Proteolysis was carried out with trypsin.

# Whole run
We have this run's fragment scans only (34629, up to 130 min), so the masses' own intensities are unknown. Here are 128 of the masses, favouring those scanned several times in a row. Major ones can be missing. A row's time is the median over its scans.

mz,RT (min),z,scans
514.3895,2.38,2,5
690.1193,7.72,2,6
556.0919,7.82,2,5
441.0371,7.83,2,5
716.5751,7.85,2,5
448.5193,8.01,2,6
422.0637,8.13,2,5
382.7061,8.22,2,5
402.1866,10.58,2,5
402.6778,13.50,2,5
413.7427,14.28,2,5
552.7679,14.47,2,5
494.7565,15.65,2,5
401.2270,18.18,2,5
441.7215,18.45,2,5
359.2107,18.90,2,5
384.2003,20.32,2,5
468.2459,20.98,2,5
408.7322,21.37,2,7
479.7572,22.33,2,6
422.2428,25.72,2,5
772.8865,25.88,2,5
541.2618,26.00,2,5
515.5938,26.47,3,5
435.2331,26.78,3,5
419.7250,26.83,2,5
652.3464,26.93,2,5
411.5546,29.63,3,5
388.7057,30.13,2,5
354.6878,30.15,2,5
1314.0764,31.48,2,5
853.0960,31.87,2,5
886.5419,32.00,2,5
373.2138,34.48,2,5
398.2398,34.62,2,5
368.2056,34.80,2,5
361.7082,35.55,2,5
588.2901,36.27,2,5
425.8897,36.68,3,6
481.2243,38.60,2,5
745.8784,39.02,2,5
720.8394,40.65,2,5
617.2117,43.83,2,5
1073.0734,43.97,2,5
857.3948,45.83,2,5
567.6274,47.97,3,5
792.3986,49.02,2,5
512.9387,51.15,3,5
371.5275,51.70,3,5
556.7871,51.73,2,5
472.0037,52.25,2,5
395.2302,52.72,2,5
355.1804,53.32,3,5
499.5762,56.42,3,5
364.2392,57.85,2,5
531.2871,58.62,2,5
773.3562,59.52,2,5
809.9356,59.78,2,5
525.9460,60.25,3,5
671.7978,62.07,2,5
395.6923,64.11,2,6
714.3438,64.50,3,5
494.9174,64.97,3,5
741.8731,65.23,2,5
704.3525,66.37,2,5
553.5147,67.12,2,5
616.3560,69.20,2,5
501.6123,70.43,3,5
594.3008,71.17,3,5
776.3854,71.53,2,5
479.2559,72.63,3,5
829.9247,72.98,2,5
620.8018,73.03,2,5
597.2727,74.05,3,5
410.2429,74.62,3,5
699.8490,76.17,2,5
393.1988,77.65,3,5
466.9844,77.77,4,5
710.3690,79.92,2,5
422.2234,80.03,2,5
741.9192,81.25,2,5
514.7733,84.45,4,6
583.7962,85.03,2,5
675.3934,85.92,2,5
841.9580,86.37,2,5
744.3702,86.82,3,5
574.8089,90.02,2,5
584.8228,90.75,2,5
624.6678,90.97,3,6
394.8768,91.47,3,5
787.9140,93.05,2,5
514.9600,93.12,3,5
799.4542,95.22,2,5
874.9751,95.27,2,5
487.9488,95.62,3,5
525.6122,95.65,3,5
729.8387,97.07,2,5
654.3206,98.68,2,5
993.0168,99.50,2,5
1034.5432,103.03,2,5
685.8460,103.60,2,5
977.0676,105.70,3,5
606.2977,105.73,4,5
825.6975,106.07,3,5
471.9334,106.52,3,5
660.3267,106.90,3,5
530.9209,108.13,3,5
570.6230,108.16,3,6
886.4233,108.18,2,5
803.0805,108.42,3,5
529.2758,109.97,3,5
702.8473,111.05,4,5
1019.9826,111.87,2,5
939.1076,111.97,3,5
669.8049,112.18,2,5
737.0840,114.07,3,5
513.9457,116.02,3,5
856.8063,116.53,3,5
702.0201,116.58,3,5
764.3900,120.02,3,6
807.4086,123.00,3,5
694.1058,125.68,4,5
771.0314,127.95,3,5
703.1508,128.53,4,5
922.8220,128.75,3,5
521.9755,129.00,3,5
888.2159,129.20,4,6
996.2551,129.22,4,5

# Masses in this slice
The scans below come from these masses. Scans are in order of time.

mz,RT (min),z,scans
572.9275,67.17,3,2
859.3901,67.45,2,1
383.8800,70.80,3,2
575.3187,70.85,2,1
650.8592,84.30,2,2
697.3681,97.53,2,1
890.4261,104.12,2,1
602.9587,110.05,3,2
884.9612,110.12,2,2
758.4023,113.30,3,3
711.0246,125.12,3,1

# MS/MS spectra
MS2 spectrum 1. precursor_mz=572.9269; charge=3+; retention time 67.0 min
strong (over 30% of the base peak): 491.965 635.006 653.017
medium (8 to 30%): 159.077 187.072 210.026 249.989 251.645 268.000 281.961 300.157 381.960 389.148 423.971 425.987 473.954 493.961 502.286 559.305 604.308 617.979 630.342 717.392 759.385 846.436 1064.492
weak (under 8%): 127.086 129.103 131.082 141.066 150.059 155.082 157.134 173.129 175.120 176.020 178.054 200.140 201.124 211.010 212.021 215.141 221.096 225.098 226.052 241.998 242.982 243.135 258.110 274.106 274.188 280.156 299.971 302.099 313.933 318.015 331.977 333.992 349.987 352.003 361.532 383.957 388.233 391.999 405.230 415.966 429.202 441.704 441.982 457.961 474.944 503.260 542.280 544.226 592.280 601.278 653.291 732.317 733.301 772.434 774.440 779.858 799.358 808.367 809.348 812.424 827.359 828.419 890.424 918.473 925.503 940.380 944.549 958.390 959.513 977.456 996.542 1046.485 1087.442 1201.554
Plausible peptides:
- TGDEIHSSMEAGPMVR | confident, 99%
Annotation: 559.305: y5 | 630.342: y6 | 502.286: y4 | 389.148: internal MEAG | 251.645: y4 2+ | 159.077: b2 | 1064.492: y10 | 759.385: y7 | 175.120: y1 | 808.367: y15 2+ | 131.082: a2 | 243.135: y4-NH3 2+ | 405.230: y3 | 1087.442: b10 | 601.278: y11 2+ | 977.456: y9 | 809.348: b8-H2O | 258.110: internal EAG | 779.858: y14 2+ | 827.359: b8 | 280.156: y5 2+ | 958.390: b9 | 799.358: y15-H2O 2+ | 274.106: b3 | 940.380: b9-H2O | 890.424: y8 | 592.280: y11-H2O 2+ | 1201.554: y11 | 274.188: y2 | 542.280: y5-NH3 | 302.099: internal GDE | 141.066: b2-H2O | 544.226: b10 2+ | 1046.485: y10-H2O | 653.291: b6

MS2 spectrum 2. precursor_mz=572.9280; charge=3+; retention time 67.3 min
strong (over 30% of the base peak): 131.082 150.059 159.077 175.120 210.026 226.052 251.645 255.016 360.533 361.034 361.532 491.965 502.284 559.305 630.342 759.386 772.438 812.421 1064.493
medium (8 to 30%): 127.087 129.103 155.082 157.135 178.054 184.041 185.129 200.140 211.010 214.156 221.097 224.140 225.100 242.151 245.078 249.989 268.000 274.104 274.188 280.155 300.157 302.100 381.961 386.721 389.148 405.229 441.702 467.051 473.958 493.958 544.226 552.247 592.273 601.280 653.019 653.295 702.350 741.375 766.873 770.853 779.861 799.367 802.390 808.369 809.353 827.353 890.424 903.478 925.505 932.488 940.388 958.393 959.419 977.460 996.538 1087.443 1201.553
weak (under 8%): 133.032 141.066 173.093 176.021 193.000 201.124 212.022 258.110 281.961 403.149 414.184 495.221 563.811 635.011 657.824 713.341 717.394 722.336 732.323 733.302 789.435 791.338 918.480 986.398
Same precursor as scan 1 and at about the same time. Shared peaks include that scan's y7, y8, y9, y10, y11, y11 2+, y14 2+ and y15 2+.
Plausible peptides:
- TGDEIHSSMEAGPMVR | confident, 99%
Annotation: 559.305: y5 | 630.342: y6 | 502.284: y4 | 251.645: y4 2+ | 1064.493: y10 | 159.077: b2 | 759.386: y7 | 175.120: y1 | 131.082: a2 | 601.280: y11 2+ | 405.229: y3 | 808.369: y15 2+ | 809.353: b8-H2O | 977.460: y9 | 779.861: y14 2+ | 827.353: b8 | 1087.443: b10 | 958.393: b9 | 274.104: b3 | 1201.553: y11 | 592.273: y11-H2O 2+ | 280.155: y5 2+ | 274.188: y2 | 940.388: b9-H2O | 389.148: internal MEAG | 890.424: y8 | 302.100: internal GDE | 225.100: internal HS | 799.367: y15-H2O 2+ | 245.078: internal DE | 127.087: internal GP-CO | 155.082: internal GP | 653.295: b6 | 741.375: y7-H2O | 770.853: y14-H2O 2+ | 544.226: b10 2+ | 414.184: b8 2+ | 722.336: y13 2+ | 258.110: internal EAG | 495.221: internal DEIH | 403.149: b4 | 141.066: b2-H2O | 713.341: y13-H2O 2+ | 657.824: y12 2+

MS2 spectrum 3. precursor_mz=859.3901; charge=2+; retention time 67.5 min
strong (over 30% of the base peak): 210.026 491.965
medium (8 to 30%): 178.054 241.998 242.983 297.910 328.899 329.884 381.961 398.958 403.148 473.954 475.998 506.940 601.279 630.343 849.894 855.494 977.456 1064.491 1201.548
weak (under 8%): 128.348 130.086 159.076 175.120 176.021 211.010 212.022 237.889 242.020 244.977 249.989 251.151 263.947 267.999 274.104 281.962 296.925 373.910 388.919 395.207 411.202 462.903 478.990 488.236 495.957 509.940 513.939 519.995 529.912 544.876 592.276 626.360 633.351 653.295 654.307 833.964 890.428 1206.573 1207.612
Plausible peptides:
- TGDEIHSSMEAGPMVR picked at isotope +1 | confident, 99%
Annotation: 1064.491: y10 | 1201.548: y11 | 403.148: b4 | 601.279: y11 2+ | 977.456: y9 | 849.894: p-H2O 2+ | 630.343: y6 | 653.295: b6 | 274.104: b3 | 175.120: y1 | 592.276: y11-H2O 2+ | 890.428: y8 | 159.076: b2

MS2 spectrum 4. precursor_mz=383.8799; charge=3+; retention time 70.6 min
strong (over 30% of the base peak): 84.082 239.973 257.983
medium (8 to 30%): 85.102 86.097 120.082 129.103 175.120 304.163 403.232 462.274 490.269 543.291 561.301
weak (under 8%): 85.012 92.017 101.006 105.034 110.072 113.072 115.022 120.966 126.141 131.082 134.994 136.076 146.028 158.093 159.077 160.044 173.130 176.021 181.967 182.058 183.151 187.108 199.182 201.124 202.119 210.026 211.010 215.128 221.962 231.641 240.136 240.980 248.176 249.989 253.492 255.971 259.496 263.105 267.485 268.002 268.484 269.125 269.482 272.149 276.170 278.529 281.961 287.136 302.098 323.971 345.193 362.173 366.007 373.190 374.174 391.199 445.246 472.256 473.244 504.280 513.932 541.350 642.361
Plausible peptides:
- KFDVVGTVER | confident, 99%
Annotation: 84.082: imm K-NH3 | 561.301: y5 | 543.291: y5-H2O | 490.269: b4 | 120.082: imm F | 175.120: y1 | 403.232: y3 | 304.163: y2 | 462.274: a4 | 272.149: y5-H2O 2+ | 391.199: b3 | 642.361: y6-H2O | 504.280: y4 | 373.190: b3-H2O | 473.244: b4-NH3 | 472.256: b4-H2O | 287.136: y2-NH3 | 362.173: internal FDV | 276.170: b2 | 374.174: b3-NH3 | 248.176: a2 | 202.119: y3 2+ | 158.093: y1-NH3

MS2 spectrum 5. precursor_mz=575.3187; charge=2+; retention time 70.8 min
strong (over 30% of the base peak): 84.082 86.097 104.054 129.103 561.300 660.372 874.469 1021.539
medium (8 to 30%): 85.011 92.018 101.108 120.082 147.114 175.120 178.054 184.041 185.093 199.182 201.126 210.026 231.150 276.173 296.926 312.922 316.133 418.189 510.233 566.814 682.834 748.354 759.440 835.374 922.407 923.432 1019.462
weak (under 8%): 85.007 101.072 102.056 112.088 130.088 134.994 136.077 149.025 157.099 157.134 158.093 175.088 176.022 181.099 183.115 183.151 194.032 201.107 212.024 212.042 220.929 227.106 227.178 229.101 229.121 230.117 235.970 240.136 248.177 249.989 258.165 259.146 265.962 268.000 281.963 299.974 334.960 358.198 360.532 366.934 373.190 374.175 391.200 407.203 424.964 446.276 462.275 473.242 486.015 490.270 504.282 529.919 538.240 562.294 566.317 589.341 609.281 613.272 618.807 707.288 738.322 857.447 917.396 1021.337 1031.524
Same neutral mass as scan 4, in a different charge state and at about the same time. Recurring here: scan 4's b2, b3, b4, y1, y4 and y5.
Plausible peptides:
- KFDVVGTVER | confident, 99%
Annotation: 84.082: imm K-NH3 | 874.469: y8 | 1021.539: y9 | 660.372: y6 | 561.300: y5 | 175.120: y1 | 759.440: y7 | 101.108: a1 | 120.082: imm F | 276.173: b2 | 391.200: b3 | 462.275: a4 | 102.056: imm E | 490.270: b4 | 373.190: b3-H2O | 566.317: p-H2O 2+ | 374.175: b3-NH3 | 589.341: b5 | 473.242: b4-NH3 | 248.177: a2 | 259.146: b2-NH3 | 504.282: y4 | 158.093: y1-NH3 | 258.165: b2-H2O | 857.447: y8-NH3 | 112.088: imm R-NH3

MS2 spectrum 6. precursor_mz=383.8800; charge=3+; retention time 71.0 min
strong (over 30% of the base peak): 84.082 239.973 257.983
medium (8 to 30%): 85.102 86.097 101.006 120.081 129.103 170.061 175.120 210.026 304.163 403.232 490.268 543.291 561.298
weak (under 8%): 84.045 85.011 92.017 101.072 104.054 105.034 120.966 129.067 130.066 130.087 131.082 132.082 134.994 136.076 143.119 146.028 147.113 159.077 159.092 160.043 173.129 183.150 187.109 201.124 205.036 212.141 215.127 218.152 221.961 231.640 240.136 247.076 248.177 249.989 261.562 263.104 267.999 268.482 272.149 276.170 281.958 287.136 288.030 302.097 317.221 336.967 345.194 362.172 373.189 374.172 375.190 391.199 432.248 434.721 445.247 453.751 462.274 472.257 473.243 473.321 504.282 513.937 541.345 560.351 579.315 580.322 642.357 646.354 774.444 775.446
Same precursor as scan 4 and at about the same time. The peaks in common include that scan's b2, b3, b4, y1, y2, y3, y4 and y5.
Plausible peptides:
- KFDVVGTVER | confident, 99%
Annotation: 84.082: imm K-NH3 | 561.298: y5 | 490.268: b4 | 543.291: y5-H2O | 175.120: y1 | 403.232: y3 | 304.163: y2 | 120.081: imm F | 272.149: y5-H2O 2+ | 462.274: a4 | 391.199: b3 | 504.282: y4 | 362.172: internal FDV | 642.357: y6-H2O | 373.189: b3-H2O | 472.257: b4-H2O | 374.172: b3-NH3 | 84.045: imm E-H2O | 287.136: y2-NH3 | 276.170: b2 | 473.243: b4-NH3 | 248.177: a2 | 646.354: b6

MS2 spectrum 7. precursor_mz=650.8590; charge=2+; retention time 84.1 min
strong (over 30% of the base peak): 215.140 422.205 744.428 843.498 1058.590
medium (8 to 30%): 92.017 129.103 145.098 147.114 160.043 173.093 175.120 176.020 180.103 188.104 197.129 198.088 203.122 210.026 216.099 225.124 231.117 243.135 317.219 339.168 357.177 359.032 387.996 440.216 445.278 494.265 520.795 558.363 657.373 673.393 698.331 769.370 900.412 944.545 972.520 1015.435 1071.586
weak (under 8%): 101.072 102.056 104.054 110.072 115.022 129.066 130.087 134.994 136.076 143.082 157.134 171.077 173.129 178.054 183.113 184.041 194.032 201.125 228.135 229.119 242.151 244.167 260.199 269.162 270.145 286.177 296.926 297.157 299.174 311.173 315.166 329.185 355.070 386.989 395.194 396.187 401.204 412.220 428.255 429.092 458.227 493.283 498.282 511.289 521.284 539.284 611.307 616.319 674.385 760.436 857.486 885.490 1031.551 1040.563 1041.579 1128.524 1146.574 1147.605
Plausible peptides:
- EINTVADLQGLK | confident, 99%
Annotation: 744.428: y7 | 215.140: a2 | 843.498: y8 | 1058.590: y10 | 440.216: b4-H2O | 944.545: y9 | 558.363: y5 | 673.393: y6 | 339.168: b3-H2O | 243.135: b2 | 317.219: y3 | 225.124: b2-H2O | 216.099: internal NT | 198.088: internal NT-H2O | 188.104: internal NT-CO | 520.795: y10-H2O 2+ | 129.103: y1-H2O | 147.114: y1 | 445.278: y4 | 357.177: b3 | 521.284: y10-NH3 2+ | 102.056: a1 | 101.072: imm Q | 458.227: b4 | 297.157: internal NTV-H2O | 539.284: b5-H2O | 201.125: internal TV | 229.119: internal DL | 173.129: internal TV-CO | 428.255: y4-NH3 | 329.185: a3 | 130.087: y1-NH3 | 611.307: b6-NH3 | 315.166: internal NTV | 242.151: internal LQ | 260.199: y2 | 228.135: internal IN | 299.174: internal LQG | 183.113: internal TV-H2O

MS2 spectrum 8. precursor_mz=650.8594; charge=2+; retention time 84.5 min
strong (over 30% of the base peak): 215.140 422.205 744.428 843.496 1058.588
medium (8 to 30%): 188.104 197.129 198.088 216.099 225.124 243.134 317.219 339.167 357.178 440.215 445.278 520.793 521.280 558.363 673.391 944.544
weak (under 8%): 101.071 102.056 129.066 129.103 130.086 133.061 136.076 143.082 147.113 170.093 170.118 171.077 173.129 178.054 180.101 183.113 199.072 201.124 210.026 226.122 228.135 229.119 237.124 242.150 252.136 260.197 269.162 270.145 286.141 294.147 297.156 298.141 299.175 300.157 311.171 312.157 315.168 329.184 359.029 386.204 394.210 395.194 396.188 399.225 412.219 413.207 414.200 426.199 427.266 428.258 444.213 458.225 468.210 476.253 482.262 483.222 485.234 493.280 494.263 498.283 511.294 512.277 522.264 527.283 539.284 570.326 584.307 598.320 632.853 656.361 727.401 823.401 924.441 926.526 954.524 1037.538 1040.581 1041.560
Same precursor as scan 7 and at about the same time. The peaks in common include that scan's y3, y4, y5, y6, y7, y8, y9 and y10.
Plausible peptides:
- EINTVADLQGLK | confident, 99%
Annotation: 744.428: y7 | 215.140: a2 | 843.496: y8 | 1058.588: y10 | 440.215: b4-H2O | 944.544: y9 | 673.391: y6 | 558.363: y5 | 243.134: b2 | 339.167: b3-H2O | 317.219: y3 | 216.099: internal NT | 225.124: b2-H2O | 520.793: y10-H2O 2+ | 188.104: internal NT-CO | 521.280: y10-NH3 2+ | 445.278: y4 | 198.088: internal NT-H2O | 357.178: b3 | 147.113: y1 | 1041.560: y10-NH3 | 458.225: b4 | 102.056: a1 | 539.284: b5-H2O | 297.156: internal NTV-H2O | 1040.581: y10-H2O | 129.103: y1-H2O | 315.168: internal NTV | 173.129: internal TV-CO | 130.086: y1-NH3 | 414.200: internal DLQG | 242.150: internal LQ | 260.197: y2 | 201.124: internal TV | 427.266: y4-H2O | 183.113: internal TV-H2O | 299.175: internal LQG | 727.401: y7-NH3 | 228.135: internal IN | 286.141: internal VAD | 926.526: y9-H2O | 101.071: imm Q | 329.184: a3 | 399.225: internal VADL | 229.119: internal DL | 300.157: internal ADL | 386.204: internal NTVA | 656.361: y6-NH3

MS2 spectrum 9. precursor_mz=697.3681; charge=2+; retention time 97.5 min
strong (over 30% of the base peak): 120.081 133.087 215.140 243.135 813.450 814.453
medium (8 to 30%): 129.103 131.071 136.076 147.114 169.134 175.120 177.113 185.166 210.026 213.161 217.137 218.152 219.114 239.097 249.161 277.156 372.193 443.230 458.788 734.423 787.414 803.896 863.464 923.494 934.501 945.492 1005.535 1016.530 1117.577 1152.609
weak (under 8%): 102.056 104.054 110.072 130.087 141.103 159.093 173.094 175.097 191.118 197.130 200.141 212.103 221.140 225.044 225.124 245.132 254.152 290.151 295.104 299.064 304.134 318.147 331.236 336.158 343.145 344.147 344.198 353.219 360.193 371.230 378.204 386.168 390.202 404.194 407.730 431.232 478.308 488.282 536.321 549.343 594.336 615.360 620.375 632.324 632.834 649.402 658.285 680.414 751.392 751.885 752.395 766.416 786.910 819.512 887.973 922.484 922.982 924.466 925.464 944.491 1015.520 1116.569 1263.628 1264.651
Plausible peptides:
- LYTAMPLDEIAR picked at isotope +1 | leaning, 75%
Annotation: 814.453: y7 M+1 | 813.450: y7 | 136.076: imm Y | 249.161: a2 | 1117.577: y10 M+1 | 945.492: y8 M+1 | 1016.530: y9 M+1 | 277.156: b2 | 175.120: y1 | 1116.569: y10 | 944.491: y8 | 488.282: y4 | 431.232: b4-H2O | 360.193: b3-H2O | 104.054: imm M | 102.056: imm E | 378.204: b3 | 1015.520: y9

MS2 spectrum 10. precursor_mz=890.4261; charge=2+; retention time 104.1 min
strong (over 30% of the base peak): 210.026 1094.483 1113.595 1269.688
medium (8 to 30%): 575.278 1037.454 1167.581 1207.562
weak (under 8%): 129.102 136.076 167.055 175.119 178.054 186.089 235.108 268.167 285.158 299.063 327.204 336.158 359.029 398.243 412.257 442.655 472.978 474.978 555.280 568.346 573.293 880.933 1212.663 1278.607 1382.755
Plausible peptides:
- ATISEAIGFAEDPESSR | fairly confident, 90%
Annotation: 1094.483: y10 | 575.278: y5 | 1207.562: y11 | 1037.454: y9 | 1278.607: y12 | 573.293: b6 | 555.280: b6-H2O | 175.119: y1 | 268.167: b3-H2O
Likely co-fragmented peptide: LVNALGVPVTVEGIENR, 2+, precursor 890.50. Ions: 327.204: b3 | 398.243: b4 | 568.346: b6 | 1113.595: y10 | 1212.663: y11 | 1269.688: y12

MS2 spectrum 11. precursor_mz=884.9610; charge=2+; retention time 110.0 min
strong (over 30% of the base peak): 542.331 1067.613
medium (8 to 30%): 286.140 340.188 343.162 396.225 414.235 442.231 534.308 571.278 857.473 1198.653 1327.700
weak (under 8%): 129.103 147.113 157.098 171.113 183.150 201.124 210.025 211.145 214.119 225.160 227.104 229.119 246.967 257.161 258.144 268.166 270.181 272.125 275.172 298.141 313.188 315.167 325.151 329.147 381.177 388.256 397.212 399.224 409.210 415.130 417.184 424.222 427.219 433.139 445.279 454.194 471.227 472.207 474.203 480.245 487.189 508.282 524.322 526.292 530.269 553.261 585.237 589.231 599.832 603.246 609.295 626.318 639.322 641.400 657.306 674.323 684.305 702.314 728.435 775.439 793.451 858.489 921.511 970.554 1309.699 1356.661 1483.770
Plausible peptides:
- GDLGVEMPIESVPGIQK | confident, 99%
Annotation: 542.331: y5 | 1067.613: y10 | 1327.700: y12 | 343.162: b4 | 1198.653: y11 | 571.278: b6 | 414.235: a5 | 286.140: b3 | 442.231: b5 | 396.225: internal PGIQ | 340.188: internal PIE | 857.473: y8 | 534.308: y10 2+ | 728.435: y7 | 702.314: b7 | 275.172: y2 | 157.098: internal GV | 258.144: a3 | 641.400: y6 | 129.103: y1-H2O | 553.261: b6-H2O | 229.119: internal DL | 684.305: b7-H2O | 325.151: b4-H2O | 674.323: a7 | 270.181: internal LGV | 399.224: internal LGVE | 970.554: y9 | 211.145: internal PI | 315.167: a4 | 257.161: y2-H2O | 1309.699: y12-H2O | 183.150: internal PI-CO | 599.832: y11 2+ | 427.219: internal PIES | 268.166: internal PGI | 424.222: b5-H2O | 445.279: y4 | 388.256: y3 | 147.113: y1 | 417.184: internal GVEM | 471.227: internal EMPI | 201.124: internal DL-CO | 171.113: internal LG | 526.292: internal PIESV

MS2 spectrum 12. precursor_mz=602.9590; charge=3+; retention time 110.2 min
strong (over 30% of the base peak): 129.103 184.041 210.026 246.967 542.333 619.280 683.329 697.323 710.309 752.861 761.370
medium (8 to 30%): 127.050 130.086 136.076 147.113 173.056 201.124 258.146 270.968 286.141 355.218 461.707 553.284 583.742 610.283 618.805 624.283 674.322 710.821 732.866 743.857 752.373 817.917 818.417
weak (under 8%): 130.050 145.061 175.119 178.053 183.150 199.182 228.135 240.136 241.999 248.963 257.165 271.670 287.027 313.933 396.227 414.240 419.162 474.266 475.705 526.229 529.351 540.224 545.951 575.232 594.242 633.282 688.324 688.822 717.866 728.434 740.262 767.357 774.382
Against scan 11, this peptide measures about 37.95 Da heavier. Recurring here: scan 11's b3, y1, y5 and y7. Moved by the same mass, divided by the ion's charge: that scan's y10 2+ to 553.284, y11 2+ to 618.805.
Plausible peptides:
- GDLGVEMPIESVPGIQK plus a calcium ion in place of two protons (+37.947 Da), site not determined | fairly confident, 90%
Annotation: 761.370: y14 2+ | 129.103: y1-H2O | 752.861: y14-NH3 2+ | 542.333: y5 | 683.329: y12 2+ | 147.113: y1 | 818.417: y15 2+ M+1 | 258.146: a3 | 130.086: y1-NH3 | 752.373: y14-H2O 2+ | 732.866: y13 2+ | 674.322: y12-H2O 2+ | 610.283: y11-NH3 2+ | 817.917: y15 2+ | 618.805: y11 2+ | 173.056: b2 | 286.141: b3 | 553.284: y10 2+ | 145.061: a2 | 396.227: internal PGIQ | 728.434: y7 | 271.670: y5 2+

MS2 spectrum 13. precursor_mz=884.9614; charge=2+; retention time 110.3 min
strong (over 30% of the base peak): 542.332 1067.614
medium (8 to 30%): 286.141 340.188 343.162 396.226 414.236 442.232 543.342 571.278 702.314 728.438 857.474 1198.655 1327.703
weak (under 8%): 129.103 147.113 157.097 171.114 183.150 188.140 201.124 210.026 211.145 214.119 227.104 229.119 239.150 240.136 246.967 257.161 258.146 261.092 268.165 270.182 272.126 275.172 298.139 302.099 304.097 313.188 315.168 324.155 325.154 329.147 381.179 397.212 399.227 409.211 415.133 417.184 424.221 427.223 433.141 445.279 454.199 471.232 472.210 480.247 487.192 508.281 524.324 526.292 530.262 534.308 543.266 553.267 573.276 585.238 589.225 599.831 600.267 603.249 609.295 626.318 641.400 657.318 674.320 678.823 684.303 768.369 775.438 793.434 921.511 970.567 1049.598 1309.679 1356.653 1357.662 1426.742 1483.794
The same precursor as scan 11 and at about the same time. The peaks in common include scan 11's y7, y8, y9, y10, y10 2+, y11, y11 2+ and y12.
Plausible peptides:
- GDLGVEMPIESVPGIQK | confident, 99%
Annotation: 542.332: y5 | 1067.614: y10 | 1327.703: y12 | 1198.655: y11 | 343.162: b4 | 414.236: a5 | 442.232: b5 | 571.278: b6 | 396.226: internal PGIQ | 728.438: y7 | 286.141: b3 | 340.188: internal PIE | 702.314: b7 | 857.474: y8 | 275.172: y2 | 641.400: y6 | 534.308: y10 2+ | 129.103: y1-H2O | 258.146: a3 | 399.227: internal LGVE | 526.292: internal PIESV | 599.831: y11 2+ | 970.567: y9 | 229.119: internal DL | 325.154: b4-H2O | 674.320: a7 | 1483.794: y14 | 157.097: internal GV | 183.150: internal PI-CO | 684.303: b7-H2O | 1309.679: y12-H2O | 417.184: internal GVEM | 315.168: a4 | 268.165: internal PGI | 147.113: y1 | 270.182: internal LGV | 553.267: b6-H2O | 171.114: internal LG | 257.161: y2-H2O | 445.279: y4 | 427.223: internal PIES | 1049.598: y10-H2O | 471.232: internal EMPI | 261.092: internal EM | 424.221: b5-H2O | 211.145: internal PI | 201.124: internal DL-CO

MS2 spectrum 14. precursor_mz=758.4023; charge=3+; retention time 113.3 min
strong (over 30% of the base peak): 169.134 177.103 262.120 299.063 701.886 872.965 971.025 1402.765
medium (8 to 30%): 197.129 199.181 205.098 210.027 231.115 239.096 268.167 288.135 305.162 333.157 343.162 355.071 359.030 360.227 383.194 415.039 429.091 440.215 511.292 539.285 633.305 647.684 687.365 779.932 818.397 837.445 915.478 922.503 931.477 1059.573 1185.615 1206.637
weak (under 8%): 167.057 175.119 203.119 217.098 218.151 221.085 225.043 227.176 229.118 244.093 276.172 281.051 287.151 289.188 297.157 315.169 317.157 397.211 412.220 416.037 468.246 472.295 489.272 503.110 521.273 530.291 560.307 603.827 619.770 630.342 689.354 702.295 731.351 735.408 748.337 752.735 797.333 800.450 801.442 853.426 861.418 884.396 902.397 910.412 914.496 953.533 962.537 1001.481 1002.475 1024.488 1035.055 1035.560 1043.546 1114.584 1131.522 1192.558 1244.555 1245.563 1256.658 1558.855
Plausible peptides:
- GFGAPVADGVPVFKIEEAEAAAK | confident, 99%
Annotation: 262.120: b3 | 1402.765: y13 | 971.025: y19 2+ | 701.886: y13 2+ | 872.965: y17 2+ | 169.134: internal PV-CO | 177.103: a2 | 305.162: a4 | 197.129: internal PV | 205.098: b2 | 539.285: internal PVADGV | 383.194: internal PVAD | 440.215: internal PVADG | 931.477: y9 | 333.157: b4 | 268.167: internal APV | 837.445: y16 2+ | 818.397: y8 | 1206.637: y11 | 779.932: y15 2+ | 343.162: internal VADG | 922.503: y18 2+ | 1059.573: y10 | 360.227: y4 | 218.151: y2 | 1035.560: y21 2+ M+1 | 560.307: y6 | 244.093: internal ADG | 689.354: y7 | 289.188: y3 | 1558.855: y15 | 603.827: y11 2+ | 276.172: internal FK | 1035.055: y21 2+ | 530.291: y10 2+ | 472.295: internal PVFK | 853.426: b10-H2O | 489.272: y5 | 752.735: p-NH3 3+

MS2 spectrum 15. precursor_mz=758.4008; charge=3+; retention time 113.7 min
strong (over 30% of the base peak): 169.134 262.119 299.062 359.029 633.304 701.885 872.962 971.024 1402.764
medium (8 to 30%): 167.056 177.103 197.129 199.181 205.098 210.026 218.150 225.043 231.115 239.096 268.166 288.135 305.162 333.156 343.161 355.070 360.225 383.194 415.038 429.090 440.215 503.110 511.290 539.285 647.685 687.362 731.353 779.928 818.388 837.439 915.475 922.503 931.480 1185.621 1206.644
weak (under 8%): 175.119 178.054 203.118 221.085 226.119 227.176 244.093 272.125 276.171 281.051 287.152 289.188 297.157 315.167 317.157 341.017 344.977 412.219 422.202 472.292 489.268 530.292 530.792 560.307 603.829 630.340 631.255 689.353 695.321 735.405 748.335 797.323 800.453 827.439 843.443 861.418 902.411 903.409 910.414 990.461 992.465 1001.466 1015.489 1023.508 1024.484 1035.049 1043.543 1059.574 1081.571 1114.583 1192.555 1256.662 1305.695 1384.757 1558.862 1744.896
Same precursor as scan 14 and at about the same time. The peaks in common include scan 14's y13 2+, y15, y15 2+, y16 2+, y17 2+, y18 2+, y19 2+ and y21 2+.
Plausible peptides:
- GFGAPVADGVPVFKIEEAEAAAK | confident, 99%
Annotation: 262.119: b3 | 1402.764: y13 | 971.024: y19 2+ | 701.885: y13 2+ | 169.134: internal PV-CO | 872.962: y17 2+ | 177.103: a2 | 305.162: a4 | 205.098: b2 | 539.285: internal PVADGV | 197.129: internal PV | 383.194: internal PVAD | 268.166: internal APV | 440.215: internal PVADG | 931.480: y9 | 333.156: b4 | 837.439: y16 2+ | 1206.644: y11 | 818.388: y8 | 922.503: y18 2+ | 779.928: y15 2+ | 218.150: y2 | 360.225: y4 | 343.161: internal VADG | 689.353: y7 | 1059.574: y10 | 1035.049: y21 2+ | 289.188: y3 | 244.093: internal ADG | 560.307: y6 | 276.171: internal FK | 472.292: internal PVFK | 1558.862: y15 | 603.829: y11 2+ | 272.125: internal DGV | 226.119: internal GAP | 1744.896: y17 | 530.792: y10 2+ M+1 | 1384.757: y13-H2O | 1305.695: y12 | 489.268: y5 | 530.292: y10 2+

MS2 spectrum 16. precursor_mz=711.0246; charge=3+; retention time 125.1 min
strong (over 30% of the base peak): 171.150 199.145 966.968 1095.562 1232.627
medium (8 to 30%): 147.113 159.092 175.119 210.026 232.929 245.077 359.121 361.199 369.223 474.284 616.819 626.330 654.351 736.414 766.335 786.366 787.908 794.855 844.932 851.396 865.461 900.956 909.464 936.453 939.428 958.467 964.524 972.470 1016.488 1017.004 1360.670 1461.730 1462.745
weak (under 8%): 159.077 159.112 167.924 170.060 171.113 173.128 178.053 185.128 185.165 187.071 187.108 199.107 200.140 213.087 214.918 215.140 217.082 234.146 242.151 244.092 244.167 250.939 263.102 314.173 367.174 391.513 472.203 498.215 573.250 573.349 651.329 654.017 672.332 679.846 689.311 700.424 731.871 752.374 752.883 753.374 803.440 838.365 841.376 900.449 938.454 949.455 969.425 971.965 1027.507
Plausible peptides:
- VVDENLTQHMVEYVLWR | confident, 99%
Annotation: 171.150: a2 | 966.968: y15 2+ | 1095.562: y8 | 199.145: b2 | 1232.627: y9 | 865.461: y6 | 964.524: y7 | 175.119: y1 | 359.121: internal DEN | 1016.488: y16 2+ | 1360.670: y10 | 958.467: y15-NH3 2+ | 616.819: y9 2+ | 159.092: imm W | 474.284: y3 | 900.956: y14-NH3 2+ | 844.932: y13 2+ | 736.414: y5 | 909.464: y14 2+ | 1462.745: y11 M+1 | 361.199: y2 | 1461.730: y11 | 245.077: internal DE | 787.908: y12 2+ | 314.173: b3 | 900.449: y14-H2O 2+ | 573.349: y4 | 472.203: internal DENL | 672.332: y10-NH3 2+ | 217.082: internal DE-CO | 753.374: b7-H2O | 244.092: internal EN | 367.174: internal TQH | 498.215: internal TQHM | 215.140: internal LT

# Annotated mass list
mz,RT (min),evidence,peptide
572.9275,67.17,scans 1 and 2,TGDEIHSSMEAGPMVR
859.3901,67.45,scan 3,TGDEIHSSMEAGPMVR picked at isotope +1
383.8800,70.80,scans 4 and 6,KFDVVGTVER
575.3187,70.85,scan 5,KFDVVGTVER
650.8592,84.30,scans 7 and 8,EINTVADLQGLK
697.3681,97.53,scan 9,LYTAMPLDEIAR picked at isotope +1 (uncertain)
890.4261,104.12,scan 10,ATISEAIGFAEDPESSR
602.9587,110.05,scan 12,GDLGVEMPIESVPGIQK with a calcium ion in place of two protons (+37.947 Da); the site is not settled
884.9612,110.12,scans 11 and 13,GDLGVEMPIESVPGIQK
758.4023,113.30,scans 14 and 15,GFGAPVADGVPVFKIEEAEAAAK
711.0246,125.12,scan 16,VVDENLTQHMVEYVLWR